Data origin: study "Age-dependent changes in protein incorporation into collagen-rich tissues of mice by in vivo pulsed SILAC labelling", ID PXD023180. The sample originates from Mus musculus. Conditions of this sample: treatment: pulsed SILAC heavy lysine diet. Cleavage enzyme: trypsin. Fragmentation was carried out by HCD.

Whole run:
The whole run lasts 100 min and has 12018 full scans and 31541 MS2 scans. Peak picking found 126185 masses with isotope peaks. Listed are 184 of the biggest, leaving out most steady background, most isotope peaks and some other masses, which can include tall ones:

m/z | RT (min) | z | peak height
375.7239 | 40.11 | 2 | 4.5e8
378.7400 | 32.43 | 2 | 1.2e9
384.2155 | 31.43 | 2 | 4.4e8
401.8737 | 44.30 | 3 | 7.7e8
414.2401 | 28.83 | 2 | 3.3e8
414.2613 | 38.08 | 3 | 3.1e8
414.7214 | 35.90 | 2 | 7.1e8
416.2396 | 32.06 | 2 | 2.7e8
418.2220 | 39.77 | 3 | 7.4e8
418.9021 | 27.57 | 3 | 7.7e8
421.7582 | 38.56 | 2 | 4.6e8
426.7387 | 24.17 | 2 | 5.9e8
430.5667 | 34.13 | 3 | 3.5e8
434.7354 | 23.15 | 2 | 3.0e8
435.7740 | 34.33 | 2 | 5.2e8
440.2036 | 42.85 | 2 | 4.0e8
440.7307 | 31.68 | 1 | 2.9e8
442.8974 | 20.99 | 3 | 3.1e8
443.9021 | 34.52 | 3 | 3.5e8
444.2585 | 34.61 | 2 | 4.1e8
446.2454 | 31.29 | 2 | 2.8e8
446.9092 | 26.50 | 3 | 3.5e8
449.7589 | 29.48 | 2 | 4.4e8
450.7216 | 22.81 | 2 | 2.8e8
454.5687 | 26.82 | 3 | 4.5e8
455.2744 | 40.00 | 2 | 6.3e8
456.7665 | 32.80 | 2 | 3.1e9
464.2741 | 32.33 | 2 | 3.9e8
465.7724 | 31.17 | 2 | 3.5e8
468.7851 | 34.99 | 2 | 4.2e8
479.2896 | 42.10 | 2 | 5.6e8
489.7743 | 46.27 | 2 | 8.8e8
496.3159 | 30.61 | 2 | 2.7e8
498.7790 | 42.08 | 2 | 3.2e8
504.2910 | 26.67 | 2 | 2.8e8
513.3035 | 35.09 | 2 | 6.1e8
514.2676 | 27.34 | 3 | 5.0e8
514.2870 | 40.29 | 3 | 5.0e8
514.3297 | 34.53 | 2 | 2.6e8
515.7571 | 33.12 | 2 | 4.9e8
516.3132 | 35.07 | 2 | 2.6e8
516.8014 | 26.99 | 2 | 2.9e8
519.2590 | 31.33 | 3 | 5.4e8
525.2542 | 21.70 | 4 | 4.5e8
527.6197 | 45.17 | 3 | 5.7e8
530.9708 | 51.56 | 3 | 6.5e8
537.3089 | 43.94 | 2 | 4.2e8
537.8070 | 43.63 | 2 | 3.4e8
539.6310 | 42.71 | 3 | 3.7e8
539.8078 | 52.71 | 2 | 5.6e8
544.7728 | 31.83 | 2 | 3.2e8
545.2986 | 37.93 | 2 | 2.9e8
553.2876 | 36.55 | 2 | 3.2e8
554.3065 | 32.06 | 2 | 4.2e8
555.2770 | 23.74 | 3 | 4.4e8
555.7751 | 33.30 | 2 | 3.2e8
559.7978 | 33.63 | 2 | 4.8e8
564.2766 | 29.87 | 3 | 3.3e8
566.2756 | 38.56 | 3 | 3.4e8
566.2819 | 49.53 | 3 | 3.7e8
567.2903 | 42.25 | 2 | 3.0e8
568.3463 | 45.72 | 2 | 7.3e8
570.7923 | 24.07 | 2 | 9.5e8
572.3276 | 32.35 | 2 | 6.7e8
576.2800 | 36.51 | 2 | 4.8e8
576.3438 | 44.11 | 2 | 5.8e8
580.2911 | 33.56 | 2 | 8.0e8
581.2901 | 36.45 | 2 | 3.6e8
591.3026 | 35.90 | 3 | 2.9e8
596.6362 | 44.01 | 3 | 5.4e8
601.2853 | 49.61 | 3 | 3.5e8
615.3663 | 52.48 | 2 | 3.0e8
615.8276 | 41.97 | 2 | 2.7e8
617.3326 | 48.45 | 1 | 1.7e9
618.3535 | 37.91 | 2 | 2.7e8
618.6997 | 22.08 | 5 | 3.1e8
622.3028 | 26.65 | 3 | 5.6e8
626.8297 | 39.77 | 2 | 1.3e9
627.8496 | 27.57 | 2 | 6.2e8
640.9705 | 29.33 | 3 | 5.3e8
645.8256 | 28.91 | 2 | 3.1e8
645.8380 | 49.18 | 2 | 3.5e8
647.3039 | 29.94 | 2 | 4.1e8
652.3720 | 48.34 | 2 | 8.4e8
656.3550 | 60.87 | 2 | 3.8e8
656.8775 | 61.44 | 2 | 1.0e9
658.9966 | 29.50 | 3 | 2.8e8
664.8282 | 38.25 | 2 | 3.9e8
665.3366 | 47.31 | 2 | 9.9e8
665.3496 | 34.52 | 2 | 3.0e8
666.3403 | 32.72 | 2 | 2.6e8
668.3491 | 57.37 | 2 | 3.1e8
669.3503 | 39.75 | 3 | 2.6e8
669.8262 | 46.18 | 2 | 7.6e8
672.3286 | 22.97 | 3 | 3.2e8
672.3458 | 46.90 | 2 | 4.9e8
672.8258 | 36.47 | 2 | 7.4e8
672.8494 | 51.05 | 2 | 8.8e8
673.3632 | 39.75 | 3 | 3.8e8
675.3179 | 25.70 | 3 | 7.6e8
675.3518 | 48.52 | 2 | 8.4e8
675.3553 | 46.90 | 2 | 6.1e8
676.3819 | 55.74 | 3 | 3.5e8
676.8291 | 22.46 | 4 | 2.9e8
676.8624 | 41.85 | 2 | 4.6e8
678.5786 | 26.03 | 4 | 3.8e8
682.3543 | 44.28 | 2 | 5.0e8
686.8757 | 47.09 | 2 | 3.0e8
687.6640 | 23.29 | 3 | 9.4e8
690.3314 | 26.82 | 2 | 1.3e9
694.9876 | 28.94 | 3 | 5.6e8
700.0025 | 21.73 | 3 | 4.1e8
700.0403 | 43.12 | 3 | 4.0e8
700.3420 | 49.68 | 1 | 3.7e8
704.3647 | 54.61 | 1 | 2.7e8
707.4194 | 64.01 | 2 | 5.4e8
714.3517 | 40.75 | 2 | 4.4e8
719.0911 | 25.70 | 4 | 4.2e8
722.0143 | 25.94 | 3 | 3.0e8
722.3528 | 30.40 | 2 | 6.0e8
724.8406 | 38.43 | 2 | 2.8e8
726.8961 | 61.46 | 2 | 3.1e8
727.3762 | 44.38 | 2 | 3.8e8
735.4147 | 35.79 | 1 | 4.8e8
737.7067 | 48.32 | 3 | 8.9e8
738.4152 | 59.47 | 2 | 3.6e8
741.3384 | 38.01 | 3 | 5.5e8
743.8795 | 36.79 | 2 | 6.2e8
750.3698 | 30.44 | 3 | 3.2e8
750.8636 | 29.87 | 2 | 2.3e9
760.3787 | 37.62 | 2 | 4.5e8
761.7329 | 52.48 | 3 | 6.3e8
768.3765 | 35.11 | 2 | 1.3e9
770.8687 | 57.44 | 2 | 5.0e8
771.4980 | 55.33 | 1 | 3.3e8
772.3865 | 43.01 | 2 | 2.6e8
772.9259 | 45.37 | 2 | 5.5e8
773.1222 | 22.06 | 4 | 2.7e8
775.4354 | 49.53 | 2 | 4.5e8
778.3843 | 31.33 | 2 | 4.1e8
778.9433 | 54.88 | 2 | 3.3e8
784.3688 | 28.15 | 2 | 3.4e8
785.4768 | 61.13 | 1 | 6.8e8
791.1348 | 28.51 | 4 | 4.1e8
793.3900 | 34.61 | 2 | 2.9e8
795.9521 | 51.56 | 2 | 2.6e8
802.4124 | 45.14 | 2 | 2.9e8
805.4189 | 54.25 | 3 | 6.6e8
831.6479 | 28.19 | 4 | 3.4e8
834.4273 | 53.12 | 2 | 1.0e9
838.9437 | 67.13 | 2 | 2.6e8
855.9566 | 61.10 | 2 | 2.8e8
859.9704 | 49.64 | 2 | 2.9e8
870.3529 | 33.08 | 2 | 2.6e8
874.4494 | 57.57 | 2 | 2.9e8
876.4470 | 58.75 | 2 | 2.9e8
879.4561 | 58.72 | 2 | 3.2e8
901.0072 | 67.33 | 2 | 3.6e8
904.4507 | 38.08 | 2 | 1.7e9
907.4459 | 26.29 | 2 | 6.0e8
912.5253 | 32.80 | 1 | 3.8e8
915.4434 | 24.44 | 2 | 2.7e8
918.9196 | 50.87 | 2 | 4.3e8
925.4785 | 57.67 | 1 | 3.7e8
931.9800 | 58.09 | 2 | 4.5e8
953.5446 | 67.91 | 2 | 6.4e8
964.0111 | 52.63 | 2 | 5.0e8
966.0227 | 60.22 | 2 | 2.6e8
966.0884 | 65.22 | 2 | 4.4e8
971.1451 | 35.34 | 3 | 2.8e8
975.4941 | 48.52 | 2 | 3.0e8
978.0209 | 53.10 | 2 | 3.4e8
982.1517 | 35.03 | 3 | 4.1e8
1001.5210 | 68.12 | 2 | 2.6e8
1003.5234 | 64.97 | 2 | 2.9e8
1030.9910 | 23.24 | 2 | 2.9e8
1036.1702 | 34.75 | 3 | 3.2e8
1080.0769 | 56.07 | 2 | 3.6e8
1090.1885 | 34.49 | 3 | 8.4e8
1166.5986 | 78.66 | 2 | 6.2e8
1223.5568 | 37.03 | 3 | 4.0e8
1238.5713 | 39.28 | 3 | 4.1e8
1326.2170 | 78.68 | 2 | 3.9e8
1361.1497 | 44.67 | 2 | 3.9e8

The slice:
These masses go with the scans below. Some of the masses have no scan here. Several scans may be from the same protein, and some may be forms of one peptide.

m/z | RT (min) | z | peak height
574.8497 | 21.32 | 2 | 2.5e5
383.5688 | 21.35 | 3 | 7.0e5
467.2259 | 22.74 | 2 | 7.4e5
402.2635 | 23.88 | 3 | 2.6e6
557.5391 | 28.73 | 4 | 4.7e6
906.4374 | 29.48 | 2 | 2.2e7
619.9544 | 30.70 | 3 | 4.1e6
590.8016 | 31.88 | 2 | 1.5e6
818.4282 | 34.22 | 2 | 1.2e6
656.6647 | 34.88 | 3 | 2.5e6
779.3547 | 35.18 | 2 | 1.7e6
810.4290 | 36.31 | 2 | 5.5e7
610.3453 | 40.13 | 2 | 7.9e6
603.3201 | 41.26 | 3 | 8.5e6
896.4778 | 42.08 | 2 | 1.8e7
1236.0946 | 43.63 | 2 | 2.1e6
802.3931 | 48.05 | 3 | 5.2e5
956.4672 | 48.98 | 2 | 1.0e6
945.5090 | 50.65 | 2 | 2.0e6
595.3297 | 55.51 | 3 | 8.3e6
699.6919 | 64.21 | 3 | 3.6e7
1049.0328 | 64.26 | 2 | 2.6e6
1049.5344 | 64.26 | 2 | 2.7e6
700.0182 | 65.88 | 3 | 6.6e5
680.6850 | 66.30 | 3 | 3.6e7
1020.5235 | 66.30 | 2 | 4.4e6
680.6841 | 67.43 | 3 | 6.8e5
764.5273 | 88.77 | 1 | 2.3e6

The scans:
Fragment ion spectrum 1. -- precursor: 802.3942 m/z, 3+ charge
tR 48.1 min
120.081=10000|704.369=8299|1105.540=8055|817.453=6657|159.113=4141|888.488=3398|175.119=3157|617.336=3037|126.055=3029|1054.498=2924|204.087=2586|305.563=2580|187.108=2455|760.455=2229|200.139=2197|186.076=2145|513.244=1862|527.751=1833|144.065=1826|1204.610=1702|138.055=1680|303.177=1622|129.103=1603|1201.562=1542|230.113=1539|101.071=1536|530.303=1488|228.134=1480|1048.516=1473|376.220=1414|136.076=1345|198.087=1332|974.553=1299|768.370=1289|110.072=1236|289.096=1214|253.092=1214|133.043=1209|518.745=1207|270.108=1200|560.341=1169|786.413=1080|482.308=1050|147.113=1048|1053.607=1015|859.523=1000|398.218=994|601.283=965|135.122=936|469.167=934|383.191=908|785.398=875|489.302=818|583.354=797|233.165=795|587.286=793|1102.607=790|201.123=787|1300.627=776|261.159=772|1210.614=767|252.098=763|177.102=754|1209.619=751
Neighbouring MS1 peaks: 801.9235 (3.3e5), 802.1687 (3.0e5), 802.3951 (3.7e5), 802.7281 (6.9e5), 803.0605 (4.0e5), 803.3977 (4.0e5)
Rank 1: FLHDPSATQGFVGC[Carbamidomethyl]ALSSNIQR, very high, 99%
From: Methanethiol oxidase (Selenbp1, P17563) (or a close relative)
What each peak is: 120.081: F immonium, 704.369: y6, 1105.540: y10, 817.453: y7, 888.488: y8, 175.119: y1, 617.336: y5, 1054.498: b10, 200.139: int. NI-CO, 513.244: b4, 527.751: b10(2+), 1204.610: y11, 303.177: y2, 1201.562: b11, 230.113: int. TQ, 101.071: Q immonium, 530.303: y4, 228.134: int. NI, 1048.516: y9, 768.370: b7, 110.072: H immonium, 289.096: int. GC[Carbamidomethyl]A, 253.092: int. HD, 133.043: C(cam) immonium, 518.745: b10-H2O(2+), 398.218: b3, 601.283: b11(2+), 233.165: a2, 201.123: int. LS, 1300.627: b12, 261.159: b2

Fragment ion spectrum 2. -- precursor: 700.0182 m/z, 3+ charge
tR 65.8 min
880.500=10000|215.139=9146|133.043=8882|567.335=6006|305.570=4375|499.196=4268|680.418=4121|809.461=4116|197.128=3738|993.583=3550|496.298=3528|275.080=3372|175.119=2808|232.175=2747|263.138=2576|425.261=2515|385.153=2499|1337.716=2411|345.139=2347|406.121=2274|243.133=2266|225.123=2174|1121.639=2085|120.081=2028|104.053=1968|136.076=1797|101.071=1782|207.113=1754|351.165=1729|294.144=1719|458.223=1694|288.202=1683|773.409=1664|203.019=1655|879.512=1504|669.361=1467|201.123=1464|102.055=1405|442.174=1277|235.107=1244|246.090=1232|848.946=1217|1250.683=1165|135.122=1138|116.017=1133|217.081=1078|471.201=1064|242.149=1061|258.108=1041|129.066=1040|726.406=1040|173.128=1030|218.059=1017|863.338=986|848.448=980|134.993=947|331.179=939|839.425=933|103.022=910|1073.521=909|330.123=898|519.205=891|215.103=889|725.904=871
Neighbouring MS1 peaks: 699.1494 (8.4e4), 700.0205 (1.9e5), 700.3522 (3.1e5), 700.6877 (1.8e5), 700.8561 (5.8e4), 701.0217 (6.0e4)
Rank 1: ELC[Carbamidomethyl]GGMISEQIAQ[Deamidated]LAAHLR, very high, 99%
From: Collagen, type IX, alpha 3 (Col9a3, A2ACT7)
What each peak is: 880.500: y8, 215.139: a2, 133.043: C(cam) immonium, 567.335: y5, 499.196: b5-H2O, 680.418: y6, 809.461: y7, 993.583: y9, 496.298: y4, 275.080: int. C[Carbamidomethyl]GG, 175.119: y1, 425.261: y3, 385.153: b3-H2O, 1337.716: y12, 345.139: int. SEQ, 406.121: int. C[Carbamidomethyl]GGM, 243.133: b2, 225.123: b2-H2O, 1121.639: y10, 104.053: M immonium, 101.071: Q immonium, 458.223: int. ISEQ, 288.202: y2, 669.361: y12(2+), 201.123: int. IS, 102.055: a1, 442.174: b4-H2O, 246.090: int. GGM, 848.946: y16(2+) iso1, 1250.683: y11, 217.081: int. SE, 242.149: int. QI, 258.108: int. EQ, 726.406: y13(2+) iso1, 173.128: int. IS-CO, 218.059: int. C[Carbamidomethyl]G, 848.448: y16(2+), 725.904: y13(2+)

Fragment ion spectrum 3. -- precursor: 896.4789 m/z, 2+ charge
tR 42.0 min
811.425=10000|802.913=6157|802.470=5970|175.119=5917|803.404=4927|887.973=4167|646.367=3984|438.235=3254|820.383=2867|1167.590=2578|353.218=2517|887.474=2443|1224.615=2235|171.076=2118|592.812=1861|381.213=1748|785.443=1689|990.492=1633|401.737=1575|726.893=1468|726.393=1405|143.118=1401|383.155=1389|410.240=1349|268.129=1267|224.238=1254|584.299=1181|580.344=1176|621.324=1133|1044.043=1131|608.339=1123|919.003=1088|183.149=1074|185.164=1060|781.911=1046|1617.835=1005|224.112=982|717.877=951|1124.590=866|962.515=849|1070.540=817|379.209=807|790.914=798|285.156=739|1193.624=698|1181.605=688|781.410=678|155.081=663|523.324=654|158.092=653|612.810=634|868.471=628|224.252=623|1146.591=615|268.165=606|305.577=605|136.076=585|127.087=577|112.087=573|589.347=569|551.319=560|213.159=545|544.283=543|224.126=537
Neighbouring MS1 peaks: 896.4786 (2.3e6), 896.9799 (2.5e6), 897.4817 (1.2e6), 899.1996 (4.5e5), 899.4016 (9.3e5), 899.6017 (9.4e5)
Rank 1: GLP[Oxidation]GPLGPP[Oxidation]GDRGPIGFR, moderate, 70%
From: Collagen, type IX, alpha 3 (Col9a3, A2ACT7), if the peptide is right
What each peak is: 811.425: y16(2+), 802.913: y16-NH3(2+), 802.470: y7, 175.119: y1, 803.404: y16-NH3(2+) iso1, 887.973: parent-NH3(2+), 646.367: y6, 438.235: b5, 1167.590: y11-NH3, 887.474: parent-H2O(2+), 1224.615: y12-NH3, 171.076: int. P[Oxidation]G, 592.812: y11(2+), 381.213: int. LP[Oxidation]GP, 785.443: y7-NH3, 990.492: b11, 726.893: y14(2+) iso1, 726.393: y14(2+), 143.118: a2, 383.155: int. PP[Oxidation]GD, 410.240: a5, 268.129: int. P[Oxidation]GP, 584.299: y11-NH3(2+), 580.344: a7, 621.324: y12(2+), 608.339: b7, 1617.835: b17, 717.877: y14-NH3(2+), 1070.540: y10-NH3, 379.209: y3, 155.081: int. GP, 523.324: a6, 158.092: y1-NH3, 612.810: y12-NH3(2+), 1146.591: b12, 268.165: int. GPL, 127.087: int. GP-CO, 112.087: R-NH3 immonium, 589.347: y5, 551.319: b6, 544.283: y10(2+)

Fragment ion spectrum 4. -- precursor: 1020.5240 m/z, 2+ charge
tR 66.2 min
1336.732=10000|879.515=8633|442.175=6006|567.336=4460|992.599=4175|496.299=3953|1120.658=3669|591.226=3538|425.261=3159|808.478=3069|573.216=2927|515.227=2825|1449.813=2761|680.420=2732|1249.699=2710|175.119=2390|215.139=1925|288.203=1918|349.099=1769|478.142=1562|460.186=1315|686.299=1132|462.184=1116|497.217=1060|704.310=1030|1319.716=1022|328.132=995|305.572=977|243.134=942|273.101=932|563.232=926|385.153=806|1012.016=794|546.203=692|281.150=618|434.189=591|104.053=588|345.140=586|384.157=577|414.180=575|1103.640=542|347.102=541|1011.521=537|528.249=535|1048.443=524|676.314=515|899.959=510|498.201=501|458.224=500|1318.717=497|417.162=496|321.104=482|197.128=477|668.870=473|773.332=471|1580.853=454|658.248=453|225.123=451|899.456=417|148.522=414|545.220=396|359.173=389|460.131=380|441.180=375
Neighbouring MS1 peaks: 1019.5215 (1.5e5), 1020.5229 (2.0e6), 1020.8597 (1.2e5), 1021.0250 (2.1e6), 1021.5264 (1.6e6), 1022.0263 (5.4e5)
Compared with scan 2, the neutral mass is about 58.00 Da lighter. Recurring here: scan 2's b2, y1, y2, y3, y4, y5 and y6.
Rank 1: ELCGGMISEQIAQLAAHLR, very high, 99%
From: Collagen, type IX, alpha 3 (Col9a3, A2ACT7)
What each peak is: 1336.732: y12, 879.515: y8, 442.175: b5-H2O, 567.336: y5, 992.599: y9, 496.299: y4, 1120.658: y10, 591.226: b6, 425.261: y3, 808.478: y7, 573.216: b6-H2O, 1449.813: y13, 680.420: y6, 1249.699: y11, 175.119: y1, 215.139: a2, 288.203: y2, 349.099: int. CGGM, 460.186: b5, 686.299: b7-H2O, 704.310: b7, 1319.716: y12-NH3, 328.132: b3-H2O, 243.134: b2, 563.232: a6, 385.153: b4-H2O, 1012.016: parent-NH3(2+), 104.053: M immonium, 345.140: int. SEQ, 1103.640: y10-NH3, 1011.521: parent-H2O(2+), 1048.443: b10, 676.314: a7, 899.959: y17(2+) iso1, 458.224: int. ISEQ, 1318.717: y12-H2O, 668.870: y12(2+), 773.332: b8-H2O, 1580.853: y14, 225.123: b2-H2O, 899.456: y17(2+), 359.173: int. GGMI

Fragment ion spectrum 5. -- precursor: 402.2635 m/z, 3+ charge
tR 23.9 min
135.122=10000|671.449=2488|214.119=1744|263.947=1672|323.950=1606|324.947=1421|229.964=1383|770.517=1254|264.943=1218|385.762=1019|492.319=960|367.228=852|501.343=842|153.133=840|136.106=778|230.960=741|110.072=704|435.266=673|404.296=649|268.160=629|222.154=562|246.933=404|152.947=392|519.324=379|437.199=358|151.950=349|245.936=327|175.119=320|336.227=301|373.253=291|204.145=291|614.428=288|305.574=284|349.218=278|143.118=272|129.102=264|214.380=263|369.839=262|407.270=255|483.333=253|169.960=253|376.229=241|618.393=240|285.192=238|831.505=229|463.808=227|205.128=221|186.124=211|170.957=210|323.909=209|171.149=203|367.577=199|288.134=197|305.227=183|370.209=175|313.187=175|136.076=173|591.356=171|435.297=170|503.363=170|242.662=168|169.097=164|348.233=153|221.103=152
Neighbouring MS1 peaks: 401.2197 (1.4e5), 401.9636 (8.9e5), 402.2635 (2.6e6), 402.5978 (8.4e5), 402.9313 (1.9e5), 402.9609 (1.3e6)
Rank 1: SK[Label:13C(6)]GGVVGIK[Label:13C(6)]VDK[Label:13C(6)], very high, 99%
From: Fructose-bisphosphate aldolase A (Aldoa, P05064)
What each peak is: 135.122: y1-H2O, 671.449: y6, 214.119: int. GGV, 770.517: y7, 385.762: y7(2+), 492.319: y10(2+), 367.228: y3, 501.343: y4, 153.133: y1, 136.106: y1-NH3, 435.266: b5, 404.296: int. VGIK[Label:13C(6)], 268.160: y2, 222.154: b2, 336.227: y6(2+), 373.253: y11(3+), 204.145: b2-H2O, 614.428: y5, 349.218: y3-H2O, 407.270: a5, 483.333: y4-H2O, 463.808: y9(2+), 205.128: b2-NH3, 305.227: int. GIK[Label:13C(6)], 313.187: int. GGVV, 591.356: b7, 435.297: y8(2+), 242.662: y4-NH3(2+), 348.233: int. K[Label:13C(6)]GGV

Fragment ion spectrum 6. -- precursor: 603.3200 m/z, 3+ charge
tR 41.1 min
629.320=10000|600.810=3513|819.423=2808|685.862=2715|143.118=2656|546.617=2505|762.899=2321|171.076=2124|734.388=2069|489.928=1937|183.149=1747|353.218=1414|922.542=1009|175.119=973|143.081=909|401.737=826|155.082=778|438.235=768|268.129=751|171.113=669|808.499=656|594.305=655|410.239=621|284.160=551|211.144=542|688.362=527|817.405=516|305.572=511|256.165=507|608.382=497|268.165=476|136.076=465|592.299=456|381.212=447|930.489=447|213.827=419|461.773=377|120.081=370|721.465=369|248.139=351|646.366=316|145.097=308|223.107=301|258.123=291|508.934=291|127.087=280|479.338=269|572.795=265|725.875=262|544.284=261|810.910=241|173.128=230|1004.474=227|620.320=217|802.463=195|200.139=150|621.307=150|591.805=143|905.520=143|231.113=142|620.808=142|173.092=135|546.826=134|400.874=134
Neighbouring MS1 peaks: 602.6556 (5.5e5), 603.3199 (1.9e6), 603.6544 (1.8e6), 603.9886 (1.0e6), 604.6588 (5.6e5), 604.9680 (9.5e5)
Rank 1: GLP[Oxidation]GPLGP[Oxidation]P[Oxidation]GDRGPIGFR, moderate, 75%
From: Collagen, type IX, alpha 3 (Col9a3, A2ACT7), if the peptide is right
What each peak is: 629.320: y12(2+), 600.810: y11(2+), 819.423: y16(2+), 685.862: y13(2+), 143.118: a2, 546.617: y16(3+), 762.899: y15(2+), 171.076: int. P[Oxidation]G, 734.388: y14(2+), 183.149: int. PL-CO, 175.119: y1, 143.081: int. P[Oxidation]G-CO, 401.737: y7(2+), 155.082: int. GP, 438.235: b5, 268.129: int. P[Oxidation]GP, 171.113: b2, 410.239: a5, 284.160: b3, 211.144: int. PL, 256.165: a3, 268.165: int. GPL, 592.299: y11-NH3(2+), 381.212: int. LP[Oxidation]GP, 120.081: F immonium, 646.366: y6, 508.934: y15(3+), 127.087: int. GP-CO, 572.795: b12-H2O(2+), 725.875: y14-NH3(2+), 544.284: y10(2+), 810.910: y16-NH3(2+), 620.320: y12-H2O(2+), 802.463: y7, 621.307: y12-NH3(2+) iso1, 591.805: y11-H2O(2+), 620.808: y12-NH3(2+)

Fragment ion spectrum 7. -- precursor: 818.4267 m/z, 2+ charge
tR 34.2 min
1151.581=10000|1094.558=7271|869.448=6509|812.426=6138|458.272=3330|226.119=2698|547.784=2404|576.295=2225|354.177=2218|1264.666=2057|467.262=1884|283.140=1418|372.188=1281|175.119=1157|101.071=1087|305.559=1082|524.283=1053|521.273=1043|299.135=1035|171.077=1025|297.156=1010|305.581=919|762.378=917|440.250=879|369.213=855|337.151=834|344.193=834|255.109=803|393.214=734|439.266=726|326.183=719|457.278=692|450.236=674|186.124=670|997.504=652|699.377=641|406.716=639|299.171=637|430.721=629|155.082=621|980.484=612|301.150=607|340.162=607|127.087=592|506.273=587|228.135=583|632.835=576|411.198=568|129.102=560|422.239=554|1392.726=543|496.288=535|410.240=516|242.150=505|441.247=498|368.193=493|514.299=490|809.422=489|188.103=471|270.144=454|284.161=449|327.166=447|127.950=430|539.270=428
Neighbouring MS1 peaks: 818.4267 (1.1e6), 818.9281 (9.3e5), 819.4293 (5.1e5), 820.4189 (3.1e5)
Rank 1: GSVGALGPQGP[Oxidation]P[Oxidation]GAP[Oxidation]GIR, moderate, 75%
From: Collagen, type IX, alpha 3 (Col9a3, A2ACT7), if the peptide is right
What each peak is: 1151.581: y12, 1094.558: y11, 869.448: y9, 812.426: y8, 458.272: y4, 226.119: b3-H2O, 547.784: y11(2+), 576.295: y12(2+), 354.177: b5-H2O, 1264.666: y13, 467.262: b6-H2O, 283.140: b4-H2O, 372.188: b5, 175.119: y1, 101.071: Q immonium, 524.283: b7-H2O, 299.135: int. QGP[Oxidation], 171.077: int. GP[Oxidation], 344.193: a5, 997.504: y10, 699.377: y7, 299.171: int. GALG, 155.082: int. GP, 980.484: y10-NH3, 301.150: b4, 340.162: int. GPQG, 127.087: int. GP-CO, 228.135: int. VGA, 632.835: y13(2+), 1392.726: y15, 242.150: int. GAL, 441.247: y4-NH3, 809.422: parent-H2O(2+), 284.161: int. P[Oxidation]GI, 539.270: y11-NH3(2+)

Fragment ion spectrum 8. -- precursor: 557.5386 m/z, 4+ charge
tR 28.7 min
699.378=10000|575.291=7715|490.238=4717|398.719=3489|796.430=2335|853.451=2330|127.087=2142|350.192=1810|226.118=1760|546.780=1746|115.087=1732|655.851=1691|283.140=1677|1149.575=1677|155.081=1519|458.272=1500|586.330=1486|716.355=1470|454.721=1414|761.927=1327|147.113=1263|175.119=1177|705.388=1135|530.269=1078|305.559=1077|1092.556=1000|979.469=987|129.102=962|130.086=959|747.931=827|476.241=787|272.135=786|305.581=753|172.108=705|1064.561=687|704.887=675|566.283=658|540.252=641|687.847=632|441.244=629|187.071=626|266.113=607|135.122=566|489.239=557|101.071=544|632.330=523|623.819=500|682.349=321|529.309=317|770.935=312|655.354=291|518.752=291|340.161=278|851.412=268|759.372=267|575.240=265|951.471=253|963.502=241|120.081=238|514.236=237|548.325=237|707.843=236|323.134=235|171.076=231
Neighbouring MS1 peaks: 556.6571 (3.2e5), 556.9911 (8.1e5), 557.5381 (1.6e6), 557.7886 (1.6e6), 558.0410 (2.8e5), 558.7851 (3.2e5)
Rank 1: GEAGHRGSVGALGPQGPP[Oxidation]GAP[Oxidation]GIR, moderate, 75%
From: Collagen, type IX, alpha 3 (Col9a3, A2ACT7), if the peptide is right
What each peak is: 699.378: y7, 575.291: b13(2+), 490.238: b11(2+), 398.719: y8(2+), 796.430: y8, 853.451: y9, 127.087: int. GP-CO, 350.192: y7(2+), 226.118: int. PQ, 546.780: b12(2+), 283.140: int. GPQ, 1149.575: b13, 155.081: int. GP, 458.272: y4, 586.330: y6, 716.355: b16(2+), 454.721: b10(2+), 175.119: y1, 1092.556: b12, 979.469: b11, 1064.561: a12, 566.283: b13-H2O(2+), 687.847: b15(2+), 441.244: y4-NH3, 187.071: b2, 101.071: Q immonium, 623.819: b14(2+), 682.349: y7-NH3, 529.309: y5, 340.161: int. GPQG, 851.412: b9, 951.471: a11, 707.843: b16-NH3(2+), 171.076: int. P[Oxidation]G

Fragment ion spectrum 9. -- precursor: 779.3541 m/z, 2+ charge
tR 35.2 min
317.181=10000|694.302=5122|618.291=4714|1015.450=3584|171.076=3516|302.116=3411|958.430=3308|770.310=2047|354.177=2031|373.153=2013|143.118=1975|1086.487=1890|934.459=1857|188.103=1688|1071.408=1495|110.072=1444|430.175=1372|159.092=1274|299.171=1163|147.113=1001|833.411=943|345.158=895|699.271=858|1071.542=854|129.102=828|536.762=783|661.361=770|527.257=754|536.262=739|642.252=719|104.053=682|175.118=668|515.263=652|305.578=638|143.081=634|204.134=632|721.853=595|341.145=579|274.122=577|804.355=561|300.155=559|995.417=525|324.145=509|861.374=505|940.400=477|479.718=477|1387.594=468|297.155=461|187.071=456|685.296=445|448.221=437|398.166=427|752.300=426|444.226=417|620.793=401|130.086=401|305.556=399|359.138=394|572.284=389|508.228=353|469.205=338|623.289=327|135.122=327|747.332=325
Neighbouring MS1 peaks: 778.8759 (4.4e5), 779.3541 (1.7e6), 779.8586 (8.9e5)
Rank 1: GIP[Oxidation]GMAGPGGEP[Oxidation]GMP[Oxidation]GK, moderate, 70%; alternatively GIPGM[Oxidation]AGPGGEP[Oxidation]GMP[Oxidation]GK, very low, 5%
From: Collagen, type IX, alpha 3 (Col9a3, A2ACT7), if the peptide is right
What each peak is (top candidate): 317.181: y3, 694.302: y15(2+), 618.291: y6, 1015.450: y11, 171.076: int. P[Oxidation]G, 302.116: int. P[Oxidation]GM, 958.430: y10, 373.153: int. P[Oxidation]GMA, 143.118: a2, 1086.487: y12, 430.175: int. P[Oxidation]GMAG, 299.171: y3-H2O, 147.113: y1, 129.102: y1-H2O, 104.053: M immonium, 143.081: int. P[Oxidation]G-CO, 204.134: y2, 341.145: int. PGGE, 804.355: y8, 300.155: y3-NH3, 861.374: y9, 479.718: y10(2+), 1387.594: y15, 187.071: int. GE, 685.296: y15-H2O(2+), 448.221: y4, 130.086: y1-NH3, 359.138: int. GMP[Oxidation]G, 508.228: y11(2+), 747.332: y7

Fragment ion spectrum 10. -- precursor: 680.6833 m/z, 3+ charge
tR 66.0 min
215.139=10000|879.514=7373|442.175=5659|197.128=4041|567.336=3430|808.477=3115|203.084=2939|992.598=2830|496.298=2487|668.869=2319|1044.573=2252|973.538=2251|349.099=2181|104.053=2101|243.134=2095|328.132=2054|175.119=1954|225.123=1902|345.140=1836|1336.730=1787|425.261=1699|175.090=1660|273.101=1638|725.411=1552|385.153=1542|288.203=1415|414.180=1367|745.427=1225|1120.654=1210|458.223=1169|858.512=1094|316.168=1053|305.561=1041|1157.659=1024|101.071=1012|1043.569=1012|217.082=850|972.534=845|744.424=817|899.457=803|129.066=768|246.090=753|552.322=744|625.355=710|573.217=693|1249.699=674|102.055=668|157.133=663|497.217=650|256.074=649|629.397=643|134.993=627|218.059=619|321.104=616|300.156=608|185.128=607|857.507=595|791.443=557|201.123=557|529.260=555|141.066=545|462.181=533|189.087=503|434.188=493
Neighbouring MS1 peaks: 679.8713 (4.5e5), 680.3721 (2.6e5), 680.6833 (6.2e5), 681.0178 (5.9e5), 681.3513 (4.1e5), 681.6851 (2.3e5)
The same neutral mass as scan 4, at another charge and at about the same time. Shared peaks include scan 4's y7, y8, y9, y10, y11, y12, y12(2+) and y17(2+).
Rank 1: ELCGGMISEQIAQLAAHLR, very high, 99%
From: Collagen, type IX, alpha 3 (Col9a3, A2ACT7)
What each peak is: 215.139: a2, 879.514: y8, 442.175: b5-H2O, 567.336: y5, 808.477: y7, 992.598: y9, 496.298: y4, 668.869: y12(2+), 349.099: int. CGGM, 104.053: M immonium, 243.134: b2, 328.132: b3-H2O, 175.119: y1, 225.123: b2-H2O, 345.140: int. SEQ, 1336.730: y12, 425.261: y3, 725.411: y13(2+), 385.153: b4-H2O, 288.203: y2, 1120.654: y10, 458.223: int. ISEQ, 101.071: Q immonium, 217.082: int. SE, 899.457: y17(2+), 246.090: int. GGM, 552.322: y10-NH3(2+), 625.355: y11(2+), 573.217: b6-H2O, 1249.699: y11, 102.055: a1, 157.133: int. IA-CO, 218.059: int. CGG, 185.128: int. IA, 791.443: y7-NH3, 201.123: int. IS, 189.087: int. SE-CO

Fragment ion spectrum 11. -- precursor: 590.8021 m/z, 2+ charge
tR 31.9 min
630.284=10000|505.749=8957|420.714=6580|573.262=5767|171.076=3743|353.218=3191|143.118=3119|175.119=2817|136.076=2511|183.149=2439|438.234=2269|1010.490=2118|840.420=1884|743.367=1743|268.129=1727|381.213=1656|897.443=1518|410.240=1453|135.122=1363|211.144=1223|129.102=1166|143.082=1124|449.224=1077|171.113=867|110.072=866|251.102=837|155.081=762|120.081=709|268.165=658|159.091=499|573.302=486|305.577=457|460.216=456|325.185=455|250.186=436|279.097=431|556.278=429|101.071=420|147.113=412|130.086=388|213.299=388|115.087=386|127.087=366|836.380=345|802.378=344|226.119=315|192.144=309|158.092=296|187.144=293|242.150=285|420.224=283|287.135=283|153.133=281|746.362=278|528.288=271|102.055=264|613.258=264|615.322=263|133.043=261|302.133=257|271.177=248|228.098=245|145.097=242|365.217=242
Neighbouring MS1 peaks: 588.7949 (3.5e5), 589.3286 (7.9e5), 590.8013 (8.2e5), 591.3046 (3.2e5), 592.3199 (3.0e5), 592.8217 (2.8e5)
Rank 1: GLP[Oxidation]GPLGP[Oxidation]P[Oxidation]GDR, moderate, 75%
From: Collagen, type IX, alpha 3 (Col9a3, A2ACT7), if the peptide is right
What each peak is: 630.284: y6, 505.749: y10(2+), 420.714: y8(2+), 573.262: y5, 171.076: int. P[Oxidation]G, 143.118: a2, 175.119: y1, 183.149: int. PL-CO, 438.234: b5, 1010.490: y10, 840.420: y8, 743.367: y7, 268.129: int. P[Oxidation]GP, 381.213: int. LP[Oxidation]GP, 897.443: y9, 410.240: a5, 211.144: int. PL, 143.082: int. P[Oxidation]G-CO, 449.224: y9(2+), 171.113: b2, 155.081: int. GP, 268.165: int. GPL, 460.216: y4, 325.185: int. GPLG, 127.087: int. GP-CO, 158.092: y1-NH3, 420.224: b5-H2O, 613.258: y6-NH3

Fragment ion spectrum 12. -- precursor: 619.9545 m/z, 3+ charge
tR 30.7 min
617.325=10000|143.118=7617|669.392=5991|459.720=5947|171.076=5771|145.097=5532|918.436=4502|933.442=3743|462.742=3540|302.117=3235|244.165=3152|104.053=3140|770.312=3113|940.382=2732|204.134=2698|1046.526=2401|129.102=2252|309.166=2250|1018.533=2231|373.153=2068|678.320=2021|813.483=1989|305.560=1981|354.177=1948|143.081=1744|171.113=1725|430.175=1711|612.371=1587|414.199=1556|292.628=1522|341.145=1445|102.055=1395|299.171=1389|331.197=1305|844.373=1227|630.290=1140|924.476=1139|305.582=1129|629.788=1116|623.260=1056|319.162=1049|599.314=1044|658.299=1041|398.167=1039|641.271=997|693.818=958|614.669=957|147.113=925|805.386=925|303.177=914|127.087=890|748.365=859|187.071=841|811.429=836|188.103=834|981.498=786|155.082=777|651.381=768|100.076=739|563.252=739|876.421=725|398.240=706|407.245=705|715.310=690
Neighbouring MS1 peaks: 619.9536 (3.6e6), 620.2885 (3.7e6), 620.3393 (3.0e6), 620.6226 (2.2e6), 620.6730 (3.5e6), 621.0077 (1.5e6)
Rank 1: GIP[Oxidation]GMAGPGGEP[Oxidation]GMP[Oxidation]GKDGK, moderate, 65%; alternatively GIPGM[Oxidation]AGPGGEP[Oxidation]GMP[Oxidation]GKDGK, very low, 5%
From: Collagen, type IX, alpha 3 (Col9a3, A2ACT7), if the peptide is right
What each peak is (top candidate): 617.325: y6, 143.118: a2, 459.720: y9(2+), 918.436: y9, 302.117: int. P[Oxidation]GM, 104.053: M immonium, 204.134: y2, 129.102: y1-H2O, 309.166: y6(2+), 373.153: int. P[Oxidation]GMA, 171.113: b2, 430.175: int. P[Oxidation]GMAG, 414.199: int. P[Oxidation]GKD, 341.145: int. PGGE, 102.055: E immonium, 299.171: int. P[Oxidation]GK, 844.373: y18(2+), 630.290: y13(2+) iso1, 629.788: y13(2+), 319.162: y3, 599.314: y6-H2O, 658.299: y14(2+), 693.818: y15(2+), 147.113: y1, 805.386: y8, 748.365: y7, 563.252: y18(3+)

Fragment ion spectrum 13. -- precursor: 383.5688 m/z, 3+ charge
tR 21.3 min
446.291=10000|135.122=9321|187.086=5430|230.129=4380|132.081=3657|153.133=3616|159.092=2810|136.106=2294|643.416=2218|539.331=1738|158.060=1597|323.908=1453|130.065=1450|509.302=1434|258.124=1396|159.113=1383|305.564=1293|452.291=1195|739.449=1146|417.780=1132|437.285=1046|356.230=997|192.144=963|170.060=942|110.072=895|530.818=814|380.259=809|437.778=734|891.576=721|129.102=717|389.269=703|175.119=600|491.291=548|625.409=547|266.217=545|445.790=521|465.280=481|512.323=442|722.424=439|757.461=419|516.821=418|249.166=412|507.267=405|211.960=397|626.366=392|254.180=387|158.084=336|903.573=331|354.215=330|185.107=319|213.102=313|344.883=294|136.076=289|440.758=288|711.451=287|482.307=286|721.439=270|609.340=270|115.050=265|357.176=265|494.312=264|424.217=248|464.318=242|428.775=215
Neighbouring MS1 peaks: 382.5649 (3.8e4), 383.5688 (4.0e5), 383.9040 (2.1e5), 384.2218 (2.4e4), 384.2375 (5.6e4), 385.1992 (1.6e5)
Rank 1: AWGGK[Label:13C(6)]K[Label:13C(6)]ENLK[Label:13C(6)], very high, 99%
From: Fructose-bisphosphate aldolase A (Aldoa, P05064)
What each peak is: 446.291: y8(2+), 135.122: y1-H2O, 230.129: a2, 153.133: y1, 159.092: W immonium, 136.106: y1-NH3, 643.416: y5, 539.331: y9(2+), 509.302: y4, 258.124: b2, 417.780: y7(2+), 437.285: y8-H2O(2+), 192.144: int. GK[Label:13C(6)], 530.818: y9-NH3(2+), 380.259: y3, 437.778: y8-NH3(2+), 891.576: y8, 389.269: y6(2+), 491.291: y4-H2O, 625.409: y5-H2O, 266.217: y2, 512.323: int. K[Label:13C(6)]K[Label:13C(6)]EN, 249.166: int. GGK[Label:13C(6)], 115.050: int. GG, 357.176: int. ENL

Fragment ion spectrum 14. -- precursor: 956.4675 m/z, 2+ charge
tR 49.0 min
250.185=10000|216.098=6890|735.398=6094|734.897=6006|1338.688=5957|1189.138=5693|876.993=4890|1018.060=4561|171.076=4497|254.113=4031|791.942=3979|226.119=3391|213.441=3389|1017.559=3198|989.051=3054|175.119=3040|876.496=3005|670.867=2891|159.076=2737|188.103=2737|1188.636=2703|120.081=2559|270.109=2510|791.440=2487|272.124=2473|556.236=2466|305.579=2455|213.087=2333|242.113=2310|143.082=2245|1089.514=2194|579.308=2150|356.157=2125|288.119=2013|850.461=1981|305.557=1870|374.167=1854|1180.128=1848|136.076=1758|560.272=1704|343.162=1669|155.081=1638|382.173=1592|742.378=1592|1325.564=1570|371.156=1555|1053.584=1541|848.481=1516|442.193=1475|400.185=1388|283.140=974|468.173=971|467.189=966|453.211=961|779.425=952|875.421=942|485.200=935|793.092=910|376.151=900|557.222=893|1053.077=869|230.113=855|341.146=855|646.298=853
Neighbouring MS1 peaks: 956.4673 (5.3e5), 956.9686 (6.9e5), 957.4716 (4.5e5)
Rank 1: NTGTEAPDYLATVDVDPK[Label:13C(6)], high, 90%
From: Methanethiol oxidase (Selenbp1, P17563) (or a close relative)
What each peak is: 250.185: y2, 216.098: b2, 1338.688: y12, 188.103: a2, 270.109: int. GTE-H2O, 556.236: b6-H2O, 579.308: y5, 356.157: b4-H2O, 288.119: int. GTE, 850.461: y8, 374.167: b4, 136.076: Y immonium, 560.272: int. PDYLA, 779.425: y7, 485.200: b5-H2O, 376.151: int. PDY, 557.222: b6-NH3

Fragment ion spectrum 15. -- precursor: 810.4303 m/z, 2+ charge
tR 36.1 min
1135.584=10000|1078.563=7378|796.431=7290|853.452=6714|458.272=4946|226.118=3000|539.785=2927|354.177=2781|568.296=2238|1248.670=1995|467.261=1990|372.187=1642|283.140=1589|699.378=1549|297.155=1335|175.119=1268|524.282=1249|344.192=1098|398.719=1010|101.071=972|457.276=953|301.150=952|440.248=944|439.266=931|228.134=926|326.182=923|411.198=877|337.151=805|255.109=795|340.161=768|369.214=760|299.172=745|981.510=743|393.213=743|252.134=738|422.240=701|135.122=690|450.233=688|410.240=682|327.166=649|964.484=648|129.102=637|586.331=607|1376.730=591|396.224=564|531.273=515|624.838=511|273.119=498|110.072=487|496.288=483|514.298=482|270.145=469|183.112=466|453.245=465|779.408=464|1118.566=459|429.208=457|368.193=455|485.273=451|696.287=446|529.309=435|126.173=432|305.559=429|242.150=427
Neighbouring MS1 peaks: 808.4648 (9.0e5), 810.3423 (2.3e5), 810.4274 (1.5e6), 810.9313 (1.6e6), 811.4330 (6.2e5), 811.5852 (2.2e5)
Rank 1: GSVGALGPQGPP[Oxidation]GAP[Oxidation]GIR, moderate, 75%
From: Collagen, type IX, alpha 3 (Col9a3, A2ACT7), if the peptide is right
What each peak is: 1135.584: y12, 1078.563: y11, 796.431: y8, 853.452: y9, 458.272: y4, 226.118: b3-H2O, 539.785: y11(2+), 354.177: b5-H2O, 568.296: y12(2+), 1248.670: y13, 467.261: b6-H2O, 372.187: b5, 283.140: b4-H2O, 699.378: y7, 175.119: y1, 524.282: b7-H2O, 344.192: a5, 101.071: Q immonium, 457.276: a6, 301.150: b4, 228.134: int. VGA, 340.161: int. GPQG, 299.172: int. GALG, 981.510: y10, 964.484: y10-NH3, 586.331: y6, 1376.730: y15, 396.224: int. LGPQ, 531.273: y11-NH3(2+), 624.838: y13(2+), 779.408: y8-NH3, 1118.566: y12-NH3, 485.273: b6, 529.309: y5, 242.150: int. GAL

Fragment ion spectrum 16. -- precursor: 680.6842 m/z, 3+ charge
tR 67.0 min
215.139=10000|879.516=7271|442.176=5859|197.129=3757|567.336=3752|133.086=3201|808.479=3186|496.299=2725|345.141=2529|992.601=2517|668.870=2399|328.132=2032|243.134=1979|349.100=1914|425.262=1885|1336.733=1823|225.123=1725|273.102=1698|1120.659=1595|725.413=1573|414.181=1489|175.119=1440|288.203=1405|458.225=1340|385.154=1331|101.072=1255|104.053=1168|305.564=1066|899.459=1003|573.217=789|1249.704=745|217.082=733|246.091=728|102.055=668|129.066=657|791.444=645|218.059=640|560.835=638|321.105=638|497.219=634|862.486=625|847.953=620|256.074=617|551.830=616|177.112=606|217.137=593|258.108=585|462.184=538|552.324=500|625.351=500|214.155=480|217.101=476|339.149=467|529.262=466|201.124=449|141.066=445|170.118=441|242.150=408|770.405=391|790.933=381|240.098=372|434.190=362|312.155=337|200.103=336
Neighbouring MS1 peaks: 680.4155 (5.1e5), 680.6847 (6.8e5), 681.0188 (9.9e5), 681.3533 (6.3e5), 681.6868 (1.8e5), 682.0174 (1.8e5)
The same neutral mass as scan 4, in a different charge state. Shared peaks include that scan's y7, y8, y9, y10, y11, y12, y12(2+) and y17(2+).
Rank 1: ELCGGMISEQIAQLAAHLR, very high, 99%
From: Collagen, type IX, alpha 3 (Col9a3, A2ACT7)
What each peak is: 215.139: a2, 879.516: y8, 442.176: b5-H2O, 567.336: y5, 808.479: y7, 496.299: y4, 345.141: int. SEQ, 992.601: y9, 668.870: y12(2+), 328.132: b3-H2O, 243.134: b2, 349.100: int. CGGM, 425.262: y3, 1336.733: y12, 225.123: b2-H2O, 1120.659: y10, 725.413: y13(2+), 175.119: y1, 288.203: y2, 458.225: int. ISEQ, 385.154: b4-H2O, 101.072: Q immonium, 104.053: M immonium, 899.459: y17(2+), 573.217: b6-H2O, 1249.704: y11, 217.082: int. SE, 246.091: int. GGM, 102.055: a1, 791.444: y14(2+) iso1, 218.059: int. CGG, 560.835: y10(2+), 862.486: y8-NH3, 847.953: y16(2+), 258.108: int. EQ, 552.324: y10-NH3(2+), 625.351: y11(2+), 214.155: int. QI-CO, 217.101: int. LC, 201.124: int. IS, 242.150: int. QI, 790.933: y14(2+), 240.098: int. EQ-H2O, 200.103: int. AQ

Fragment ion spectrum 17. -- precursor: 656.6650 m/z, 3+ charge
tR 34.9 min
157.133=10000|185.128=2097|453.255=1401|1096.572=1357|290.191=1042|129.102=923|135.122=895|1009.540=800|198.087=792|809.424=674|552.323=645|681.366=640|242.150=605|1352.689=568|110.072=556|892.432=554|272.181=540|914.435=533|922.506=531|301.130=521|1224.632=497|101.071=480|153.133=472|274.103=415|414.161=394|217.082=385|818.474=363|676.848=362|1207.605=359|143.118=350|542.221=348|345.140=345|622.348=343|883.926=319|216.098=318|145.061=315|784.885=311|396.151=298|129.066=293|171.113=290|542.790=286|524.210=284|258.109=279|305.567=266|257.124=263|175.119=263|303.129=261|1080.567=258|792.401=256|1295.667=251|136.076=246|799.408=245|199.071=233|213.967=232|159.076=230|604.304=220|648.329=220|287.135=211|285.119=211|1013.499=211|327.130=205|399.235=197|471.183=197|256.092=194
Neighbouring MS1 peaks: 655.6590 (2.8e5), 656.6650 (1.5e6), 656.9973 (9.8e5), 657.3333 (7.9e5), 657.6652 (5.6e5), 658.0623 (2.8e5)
Rank 1: AIGSASEGAQSSLQEVYHK[Label:13C(6)], very high, 99%
From: Proteasome subunit alpha type-5 (Psma5, Q9Z2U1)
What each peak is: 157.133: a2, 185.128: b2, 453.255: y3, 1096.572: y9, 290.191: y2, 135.122: y1-H2O, 1009.540: y8, 198.087: int. QS-H2O, 809.424: y6, 552.323: y4, 681.366: y5, 242.150: b3, 1352.689: y12, 110.072: H immonium, 892.432: y17(2+), 272.181: y2-H2O, 922.506: y7, 301.130: int. YH, 1224.632: y10, 101.071: Q immonium, 153.133: y1, 274.103: int. SEG, 217.082: int. SE, 676.848: y12(2+), 1207.605: y10-NH3, 143.118: int. IG-CO, 345.140: int. ASEG, 216.098: int. QS, 145.061: int. GS, 784.885: y14(2+), 129.066: int. GA, 171.113: int. IG, 258.109: int. QE, 257.124: int. GAQ, 303.129: int. QSS, 792.401: y6-NH3, 1295.667: y11, 136.076: Y immonium, 199.071: int. SE-H2O, 159.076: int. SA, 604.304: y10-NH3(2+), 287.135: int. AQS, 285.119: int. QSS-H2O, 256.092: int. SEG-H2O

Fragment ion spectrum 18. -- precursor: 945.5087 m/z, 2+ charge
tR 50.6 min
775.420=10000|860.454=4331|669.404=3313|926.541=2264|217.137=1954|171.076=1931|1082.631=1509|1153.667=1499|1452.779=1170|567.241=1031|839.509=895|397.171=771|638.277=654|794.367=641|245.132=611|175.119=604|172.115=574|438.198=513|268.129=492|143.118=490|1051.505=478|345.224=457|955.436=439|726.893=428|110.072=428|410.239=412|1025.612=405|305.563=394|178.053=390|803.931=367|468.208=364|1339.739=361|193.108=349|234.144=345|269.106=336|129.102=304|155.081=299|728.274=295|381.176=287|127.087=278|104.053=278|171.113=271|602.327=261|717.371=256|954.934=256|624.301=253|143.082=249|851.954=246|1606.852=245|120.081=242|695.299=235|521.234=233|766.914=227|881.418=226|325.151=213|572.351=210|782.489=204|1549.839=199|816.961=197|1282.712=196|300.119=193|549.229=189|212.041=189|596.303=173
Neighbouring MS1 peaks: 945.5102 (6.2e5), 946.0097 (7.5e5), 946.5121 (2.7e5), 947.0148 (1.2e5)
Rank 1: GLP[Oxidation]GPP[Oxidation]GEAGVSGLPGGIGLR, high, 90%
From: Collagen, type IX, alpha 3 (Col9a3, A2ACT7)
What each peak is: 775.420: y17(2+), 860.454: y19(2+), 669.404: y7, 926.541: y10, 171.076: int. P[Oxidation]G, 1082.631: y12, 1153.667: y13, 1452.779: y16, 567.241: int. P[Oxidation]GPP[Oxidation]GE, 839.509: y9, 397.171: int. PP[Oxidation]GE, 175.119: y1, 438.198: int. P[Oxidation]GPP[Oxidation]G, 268.129: int. P[Oxidation]GP, 143.118: a2, 1051.505: b12, 345.224: y3, 726.893: y16(2+), 1025.612: y11, 803.931: y18(2+), 468.208: int. PP[Oxidation]GEA, 1339.739: y15, 155.081: int. GP, 381.176: int. P[Oxidation]GPP[Oxidation], 127.087: int. GP-CO, 171.113: b2, 143.082: int. P[Oxidation]G-CO, 1606.852: y18, 325.151: int. GPP[Oxidation]G, 572.351: y6, 782.489: y8, 1549.839: y17, 1282.712: y14, 300.119: int. P[Oxidation]GE

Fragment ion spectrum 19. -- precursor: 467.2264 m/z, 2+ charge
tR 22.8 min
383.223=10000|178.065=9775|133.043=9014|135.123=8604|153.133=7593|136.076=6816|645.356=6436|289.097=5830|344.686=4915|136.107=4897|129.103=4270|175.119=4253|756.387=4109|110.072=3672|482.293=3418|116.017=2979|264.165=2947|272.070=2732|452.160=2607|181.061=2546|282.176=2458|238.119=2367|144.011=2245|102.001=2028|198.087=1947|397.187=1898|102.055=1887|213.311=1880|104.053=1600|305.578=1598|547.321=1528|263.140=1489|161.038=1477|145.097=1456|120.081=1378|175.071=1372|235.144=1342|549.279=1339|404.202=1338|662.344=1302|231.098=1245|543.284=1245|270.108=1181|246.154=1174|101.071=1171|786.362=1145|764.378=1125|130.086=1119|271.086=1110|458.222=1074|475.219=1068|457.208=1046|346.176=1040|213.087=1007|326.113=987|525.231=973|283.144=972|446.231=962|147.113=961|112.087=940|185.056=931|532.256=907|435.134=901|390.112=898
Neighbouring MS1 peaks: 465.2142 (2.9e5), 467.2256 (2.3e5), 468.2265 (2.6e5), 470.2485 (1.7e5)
Rank 1: C[Carbamidomethyl]QYVTEK[Label:13C(6)], very high, 99%
From: Fructose-bisphosphate aldolase A (Aldoa, P05064) (or a close relative)
What each peak is: 383.223: y3, 133.043: a1, 135.123: y1-H2O, 153.133: y1, 136.076: Y immonium, 645.356: y5, 289.097: b2, 136.107: y1-NH3, 756.387: y6-NH3, 482.293: y4, 264.165: y2-H2O, 272.070: b2-NH3, 452.160: b3, 282.176: y2, 102.055: E immonium, 263.140: int. YV, 235.144: int. YV-CO, 231.098: int. TE, 101.071: Q immonium, 271.086: b2-H2O, 458.222: parent-H2O(2+), 213.087: int. TE-H2O, 435.134: b3-NH3

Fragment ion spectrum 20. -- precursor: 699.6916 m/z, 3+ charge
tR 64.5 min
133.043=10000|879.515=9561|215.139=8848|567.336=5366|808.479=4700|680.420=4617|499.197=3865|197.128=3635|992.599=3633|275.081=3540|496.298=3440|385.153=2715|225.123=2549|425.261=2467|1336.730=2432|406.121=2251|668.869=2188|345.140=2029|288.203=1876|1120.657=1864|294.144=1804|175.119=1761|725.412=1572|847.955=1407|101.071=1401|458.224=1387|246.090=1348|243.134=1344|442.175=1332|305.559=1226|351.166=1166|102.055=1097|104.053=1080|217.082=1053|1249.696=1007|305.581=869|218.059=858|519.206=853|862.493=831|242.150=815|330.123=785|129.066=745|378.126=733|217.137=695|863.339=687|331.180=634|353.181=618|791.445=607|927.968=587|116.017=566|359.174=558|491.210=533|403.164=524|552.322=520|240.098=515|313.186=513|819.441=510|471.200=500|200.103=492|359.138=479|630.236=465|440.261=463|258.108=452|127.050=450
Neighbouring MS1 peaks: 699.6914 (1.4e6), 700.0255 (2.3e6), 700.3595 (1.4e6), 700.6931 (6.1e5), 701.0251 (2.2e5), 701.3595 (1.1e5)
Against scan 4, this peptide measures about 57.02 Da heavier. Recurring here: scan 4's y6, y7, y8, y9, y10, y11, y12 and y12(2+). Shifted by that mass, divided by the ion's charge: scan 4's y17(2+) to 927.968.
Rank 1: ELC[Carbamidomethyl]GGMISEQIAQLAAHLR, very high, 99%
From: Collagen, type IX, alpha 3 (Col9a3, A2ACT7)
What each peak is: 133.043: C(cam) immonium, 879.515: y8, 215.139: a2, 567.336: y5, 808.479: y7, 680.420: y6, 499.197: b5-H2O, 992.599: y9, 275.081: int. C[Carbamidomethyl]GG, 496.298: y4, 385.153: b3-H2O, 225.123: b2-H2O, 425.261: y3, 1336.730: y12, 406.121: int. C[Carbamidomethyl]GGM, 668.869: y12(2+), 345.140: int. SEQ, 288.203: y2, 1120.657: y10, 175.119: y1, 725.412: y13(2+), 847.955: y16(2+), 101.071: Q immonium, 458.224: int. ISEQ, 246.090: int. GGM, 243.134: b2, 442.175: b4-H2O, 102.055: a1, 104.053: M immonium, 217.082: int. SE, 1249.696: y11, 218.059: int. C[Carbamidomethyl]G, 862.493: y8-NH3, 242.150: int. QI, 791.445: y7-NH3, 927.968: y17(2+), 359.174: int. GGMI, 403.164: b3, 552.322: y10-NH3(2+), 240.098: int. EQ-H2O, 313.186: int. QIA, 819.441: y15(2+), 200.103: int. AQ, 630.236: b6-H2O, 440.261: y8(2+), 258.108: int. EQ

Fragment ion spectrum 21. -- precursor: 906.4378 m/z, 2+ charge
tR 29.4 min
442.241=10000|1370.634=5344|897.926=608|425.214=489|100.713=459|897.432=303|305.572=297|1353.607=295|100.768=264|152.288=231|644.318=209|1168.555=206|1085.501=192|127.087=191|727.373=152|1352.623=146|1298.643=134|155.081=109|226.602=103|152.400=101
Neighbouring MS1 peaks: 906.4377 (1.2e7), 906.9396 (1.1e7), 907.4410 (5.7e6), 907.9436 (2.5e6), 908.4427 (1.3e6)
Rank 1: GPP[Oxidation]GYRGPTGELGDP[Oxidation]GPR, very low, 35%
From: Collagen, type IX, alpha 3 (Col9a3, A2ACT7), if the peptide is right
What each peak is: 442.241: y4, 1370.634: b14, 897.926: parent-NH3(2+), 425.214: y4-NH3, 897.432: parent-H2O(2+), 1353.607: b14-NH3, 644.318: b6, 1168.555: y12, 1085.501: b11, 127.087: a2, 727.373: y7, 1352.623: b14-H2O, 155.081: b2

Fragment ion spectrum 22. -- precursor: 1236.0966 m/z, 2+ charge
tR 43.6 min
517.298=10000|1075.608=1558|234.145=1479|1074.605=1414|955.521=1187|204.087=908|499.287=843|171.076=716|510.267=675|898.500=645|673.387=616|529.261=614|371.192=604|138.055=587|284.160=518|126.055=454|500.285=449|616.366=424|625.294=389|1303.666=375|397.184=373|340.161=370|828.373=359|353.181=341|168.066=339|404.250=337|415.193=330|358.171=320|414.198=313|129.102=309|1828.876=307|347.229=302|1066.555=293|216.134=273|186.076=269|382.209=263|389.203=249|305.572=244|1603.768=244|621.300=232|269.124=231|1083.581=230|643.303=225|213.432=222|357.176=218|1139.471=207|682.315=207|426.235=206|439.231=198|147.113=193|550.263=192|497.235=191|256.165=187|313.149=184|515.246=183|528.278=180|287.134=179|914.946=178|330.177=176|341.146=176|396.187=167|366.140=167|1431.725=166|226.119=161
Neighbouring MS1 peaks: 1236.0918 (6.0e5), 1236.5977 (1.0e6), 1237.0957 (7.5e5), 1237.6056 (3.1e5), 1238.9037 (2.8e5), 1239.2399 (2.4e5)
Rank 1: GATGAGLDGPAGDQGYQGPQGVP[Oxidation]GISK, high, 90%
From: Collagen, type IX, alpha 3 (Col9a3, A2ACT7)
What each peak is: 517.298: y5, 234.145: y2, 955.521: y10, 499.287: y5-H2O, 171.076: int. P[Oxidation]G, 510.267: b7-H2O, 898.500: y9, 673.387: y7, 371.192: int. P[Oxidation]GIS, 284.160: int. P[Oxidation]GI, 500.285: a7, 616.366: y6, 625.294: b8-H2O, 1303.666: y13, 397.184: b6-H2O, 340.161: b5-H2O, 404.250: y4, 415.193: b6, 358.171: b5, 129.102: y1-H2O, 1828.876: y19, 347.229: y3, 1066.555: y11-NH3, 216.134: y2-H2O, 382.209: int. PQGV, 1603.768: y16, 269.124: b4-H2O, 1083.581: y11, 643.303: b8, 357.176: int. AGLD, 682.315: b9-H2O, 147.113: y1, 528.278: b7, 287.134: b4, 914.946: y19(2+), 330.177: a5, 341.146: int. DGPA, 1431.725: y14, 226.119: int. PQ

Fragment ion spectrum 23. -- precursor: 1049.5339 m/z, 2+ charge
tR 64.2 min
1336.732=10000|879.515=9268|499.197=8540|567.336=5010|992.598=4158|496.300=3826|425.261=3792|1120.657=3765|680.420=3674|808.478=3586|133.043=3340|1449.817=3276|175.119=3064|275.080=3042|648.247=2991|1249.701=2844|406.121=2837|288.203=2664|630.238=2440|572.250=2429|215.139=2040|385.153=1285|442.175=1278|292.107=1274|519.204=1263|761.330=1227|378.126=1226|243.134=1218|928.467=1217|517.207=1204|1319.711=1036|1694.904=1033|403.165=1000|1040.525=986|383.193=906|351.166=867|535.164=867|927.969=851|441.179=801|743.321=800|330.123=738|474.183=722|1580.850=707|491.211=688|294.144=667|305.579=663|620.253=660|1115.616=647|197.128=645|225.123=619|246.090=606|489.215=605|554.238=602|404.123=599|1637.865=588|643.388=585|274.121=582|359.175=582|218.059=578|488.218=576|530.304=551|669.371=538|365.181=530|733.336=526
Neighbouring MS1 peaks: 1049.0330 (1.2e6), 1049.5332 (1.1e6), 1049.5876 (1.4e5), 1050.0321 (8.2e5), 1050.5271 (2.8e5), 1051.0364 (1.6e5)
Rank 1: ELC[Carbamidomethyl]GGMISEQIAQLAAHLR picked at isotope +1, very high, 99%
From: Collagen, type IX, alpha 3 (Col9a3, A2ACT7)
What each peak is: 1336.732: y12, 879.515: y8, 499.197: b5-H2O, 567.336: y5, 992.598: y9, 496.300: y4, 425.261: y3, 1120.657: y10, 680.420: y6, 808.478: y7, 133.043: C(cam) immonium, 1449.817: y13, 175.119: y1, 275.080: int. C[Carbamidomethyl]GG, 648.247: b6, 1249.701: y11, 406.121: int. C[Carbamidomethyl]GGM, 288.203: y2, 630.238: b6-H2O, 215.139: a2, 385.153: b3-H2O, 442.175: b4-H2O, 761.330: b7, 243.134: b2, 928.467: y17(2+) iso1, 517.207: b5, 1319.711: y12-NH3, 1694.904: y16, 403.165: b3, 1040.525: parent-NH3(2+), 927.969: y17(2+), 743.321: b7-H2O, 1580.850: y14, 620.253: a6, 225.123: b2-H2O, 246.090: int. GGM, 489.215: a5, 1637.865: y15, 274.121: int. LC[Carbamidomethyl], 359.175: int. GGMI, 218.059: int. C[Carbamidomethyl]G, 733.336: a7

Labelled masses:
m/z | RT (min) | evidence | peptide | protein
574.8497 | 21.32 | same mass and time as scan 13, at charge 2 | AWGGK[Label:13C(6)]K[Label:13C(6)]ENLK[Label:13C(6)] | Aldoa
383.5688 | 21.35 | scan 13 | AWGGK[Label:13C(6)]K[Label:13C(6)]ENLK[Label:13C(6)] | Aldoa
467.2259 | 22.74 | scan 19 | C[Carbamidomethyl]QYVTEK[Label:13C(6)] | Aldoa (or a close relative)
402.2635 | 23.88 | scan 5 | SK[Label:13C(6)]GGVVGIK[Label:13C(6)]VDK[Label:13C(6)] | Aldoa
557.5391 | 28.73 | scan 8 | GEAGHRGSVGALGPQGPP[Oxidation]GAP[Oxidation]GIR (uncertain) | Col9a3, if the peptide is right
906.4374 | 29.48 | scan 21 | GPP[Oxidation]GYRGPTGELGDP[Oxidation]GPR (only a guess) | Col9a3, if the peptide is right
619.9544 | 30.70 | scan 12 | GIP[Oxidation]GMAGPGGEP[Oxidation]GMP[Oxidation]GKDGK (uncertain) | Col9a3, if the peptide is right
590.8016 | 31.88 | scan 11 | GLP[Oxidation]GPLGP[Oxidation]P[Oxidation]GDR (uncertain) | Col9a3, if the peptide is right
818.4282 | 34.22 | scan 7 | GSVGALGPQGP[Oxidation]P[Oxidation]GAP[Oxidation]GIR (uncertain) | Col9a3, if the peptide is right
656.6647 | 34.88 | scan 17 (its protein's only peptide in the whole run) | AIGSASEGAQSSLQEVYHK[Label:13C(6)] | Psma5 (rests on one peptide)
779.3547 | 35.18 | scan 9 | GIP[Oxidation]GMAGPGGEP[Oxidation]GMP[Oxidation]GK (uncertain) | Col9a3, if the peptide is right
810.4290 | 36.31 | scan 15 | GSVGALGPQGPP[Oxidation]GAP[Oxidation]GIR (uncertain) | Col9a3, if the peptide is right
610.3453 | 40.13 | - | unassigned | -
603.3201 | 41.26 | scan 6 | GLP[Oxidation]GPLGP[Oxidation]P[Oxidation]GDRGPIGFR (uncertain) | Col9a3, if the peptide is right
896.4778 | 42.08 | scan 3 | GLP[Oxidation]GPLGPP[Oxidation]GDRGPIGFR (uncertain) | Col9a3, if the peptide is right
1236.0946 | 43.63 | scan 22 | GATGAGLDGPAGDQGYQGPQGVP[Oxidation]GISK | Col9a3
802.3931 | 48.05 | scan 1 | FLHDPSATQGFVGC[Carbamidomethyl]ALSSNIQR | Selenbp1 (or a close relative)
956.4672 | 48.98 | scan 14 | NTGTEAPDYLATVDVDPK[Label:13C(6)] | Selenbp1 (or a close relative)
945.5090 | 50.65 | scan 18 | GLP[Oxidation]GPP[Oxidation]GEAGVSGLPGGIGLR | Col9a3
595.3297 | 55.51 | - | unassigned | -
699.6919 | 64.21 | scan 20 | ELC[Carbamidomethyl]GGMISEQIAQLAAHLR | Col9a3
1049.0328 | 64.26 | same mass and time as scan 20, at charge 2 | ELC[Carbamidomethyl]GGMISEQIAQLAAHLR | Col9a3
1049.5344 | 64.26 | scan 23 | ELC[Carbamidomethyl]GGMISEQIAQLAAHLR picked at isotope +1 | Col9a3
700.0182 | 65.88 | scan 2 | ELC[Carbamidomethyl]GGMISEQIAQ[Deamidated]LAAHLR | Col9a3
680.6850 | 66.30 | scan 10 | ELCGGMISEQIAQLAAHLR | Col9a3
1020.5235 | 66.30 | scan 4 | ELCGGMISEQIAQLAAHLR | Col9a3
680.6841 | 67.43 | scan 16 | ELCGGMISEQIAQLAAHLR | Col9a3
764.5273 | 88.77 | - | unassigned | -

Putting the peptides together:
- Scans 1 and 14: 2 peptides of Methanethiol oxidase (Selenbp1, P17563). These scans cover residues 35-52 and 255-276 of its 472 residues. Each could also come from a close relative.
- Scans 2, 4, 10, 16, 18, 20, 22 and 23: 3 peptides of Collagen, type IX, alpha 3 (Col9a3, A2ACT7). These scans cover residues 114-134, 523-541 and 601-627 of its 680 residues. Scans 3, 6, 7, 8, 9, 11, 12, 15 and 21 may belong here too.
- Scans 5, 13 and 19: 3 peptides of Fructose-bisphosphate aldolase A (Aldoa, P05064). These scans cover residues 100-111, 202-208 and 313-322 of its 364 residues. 1 of the peptides could also come from a close relative.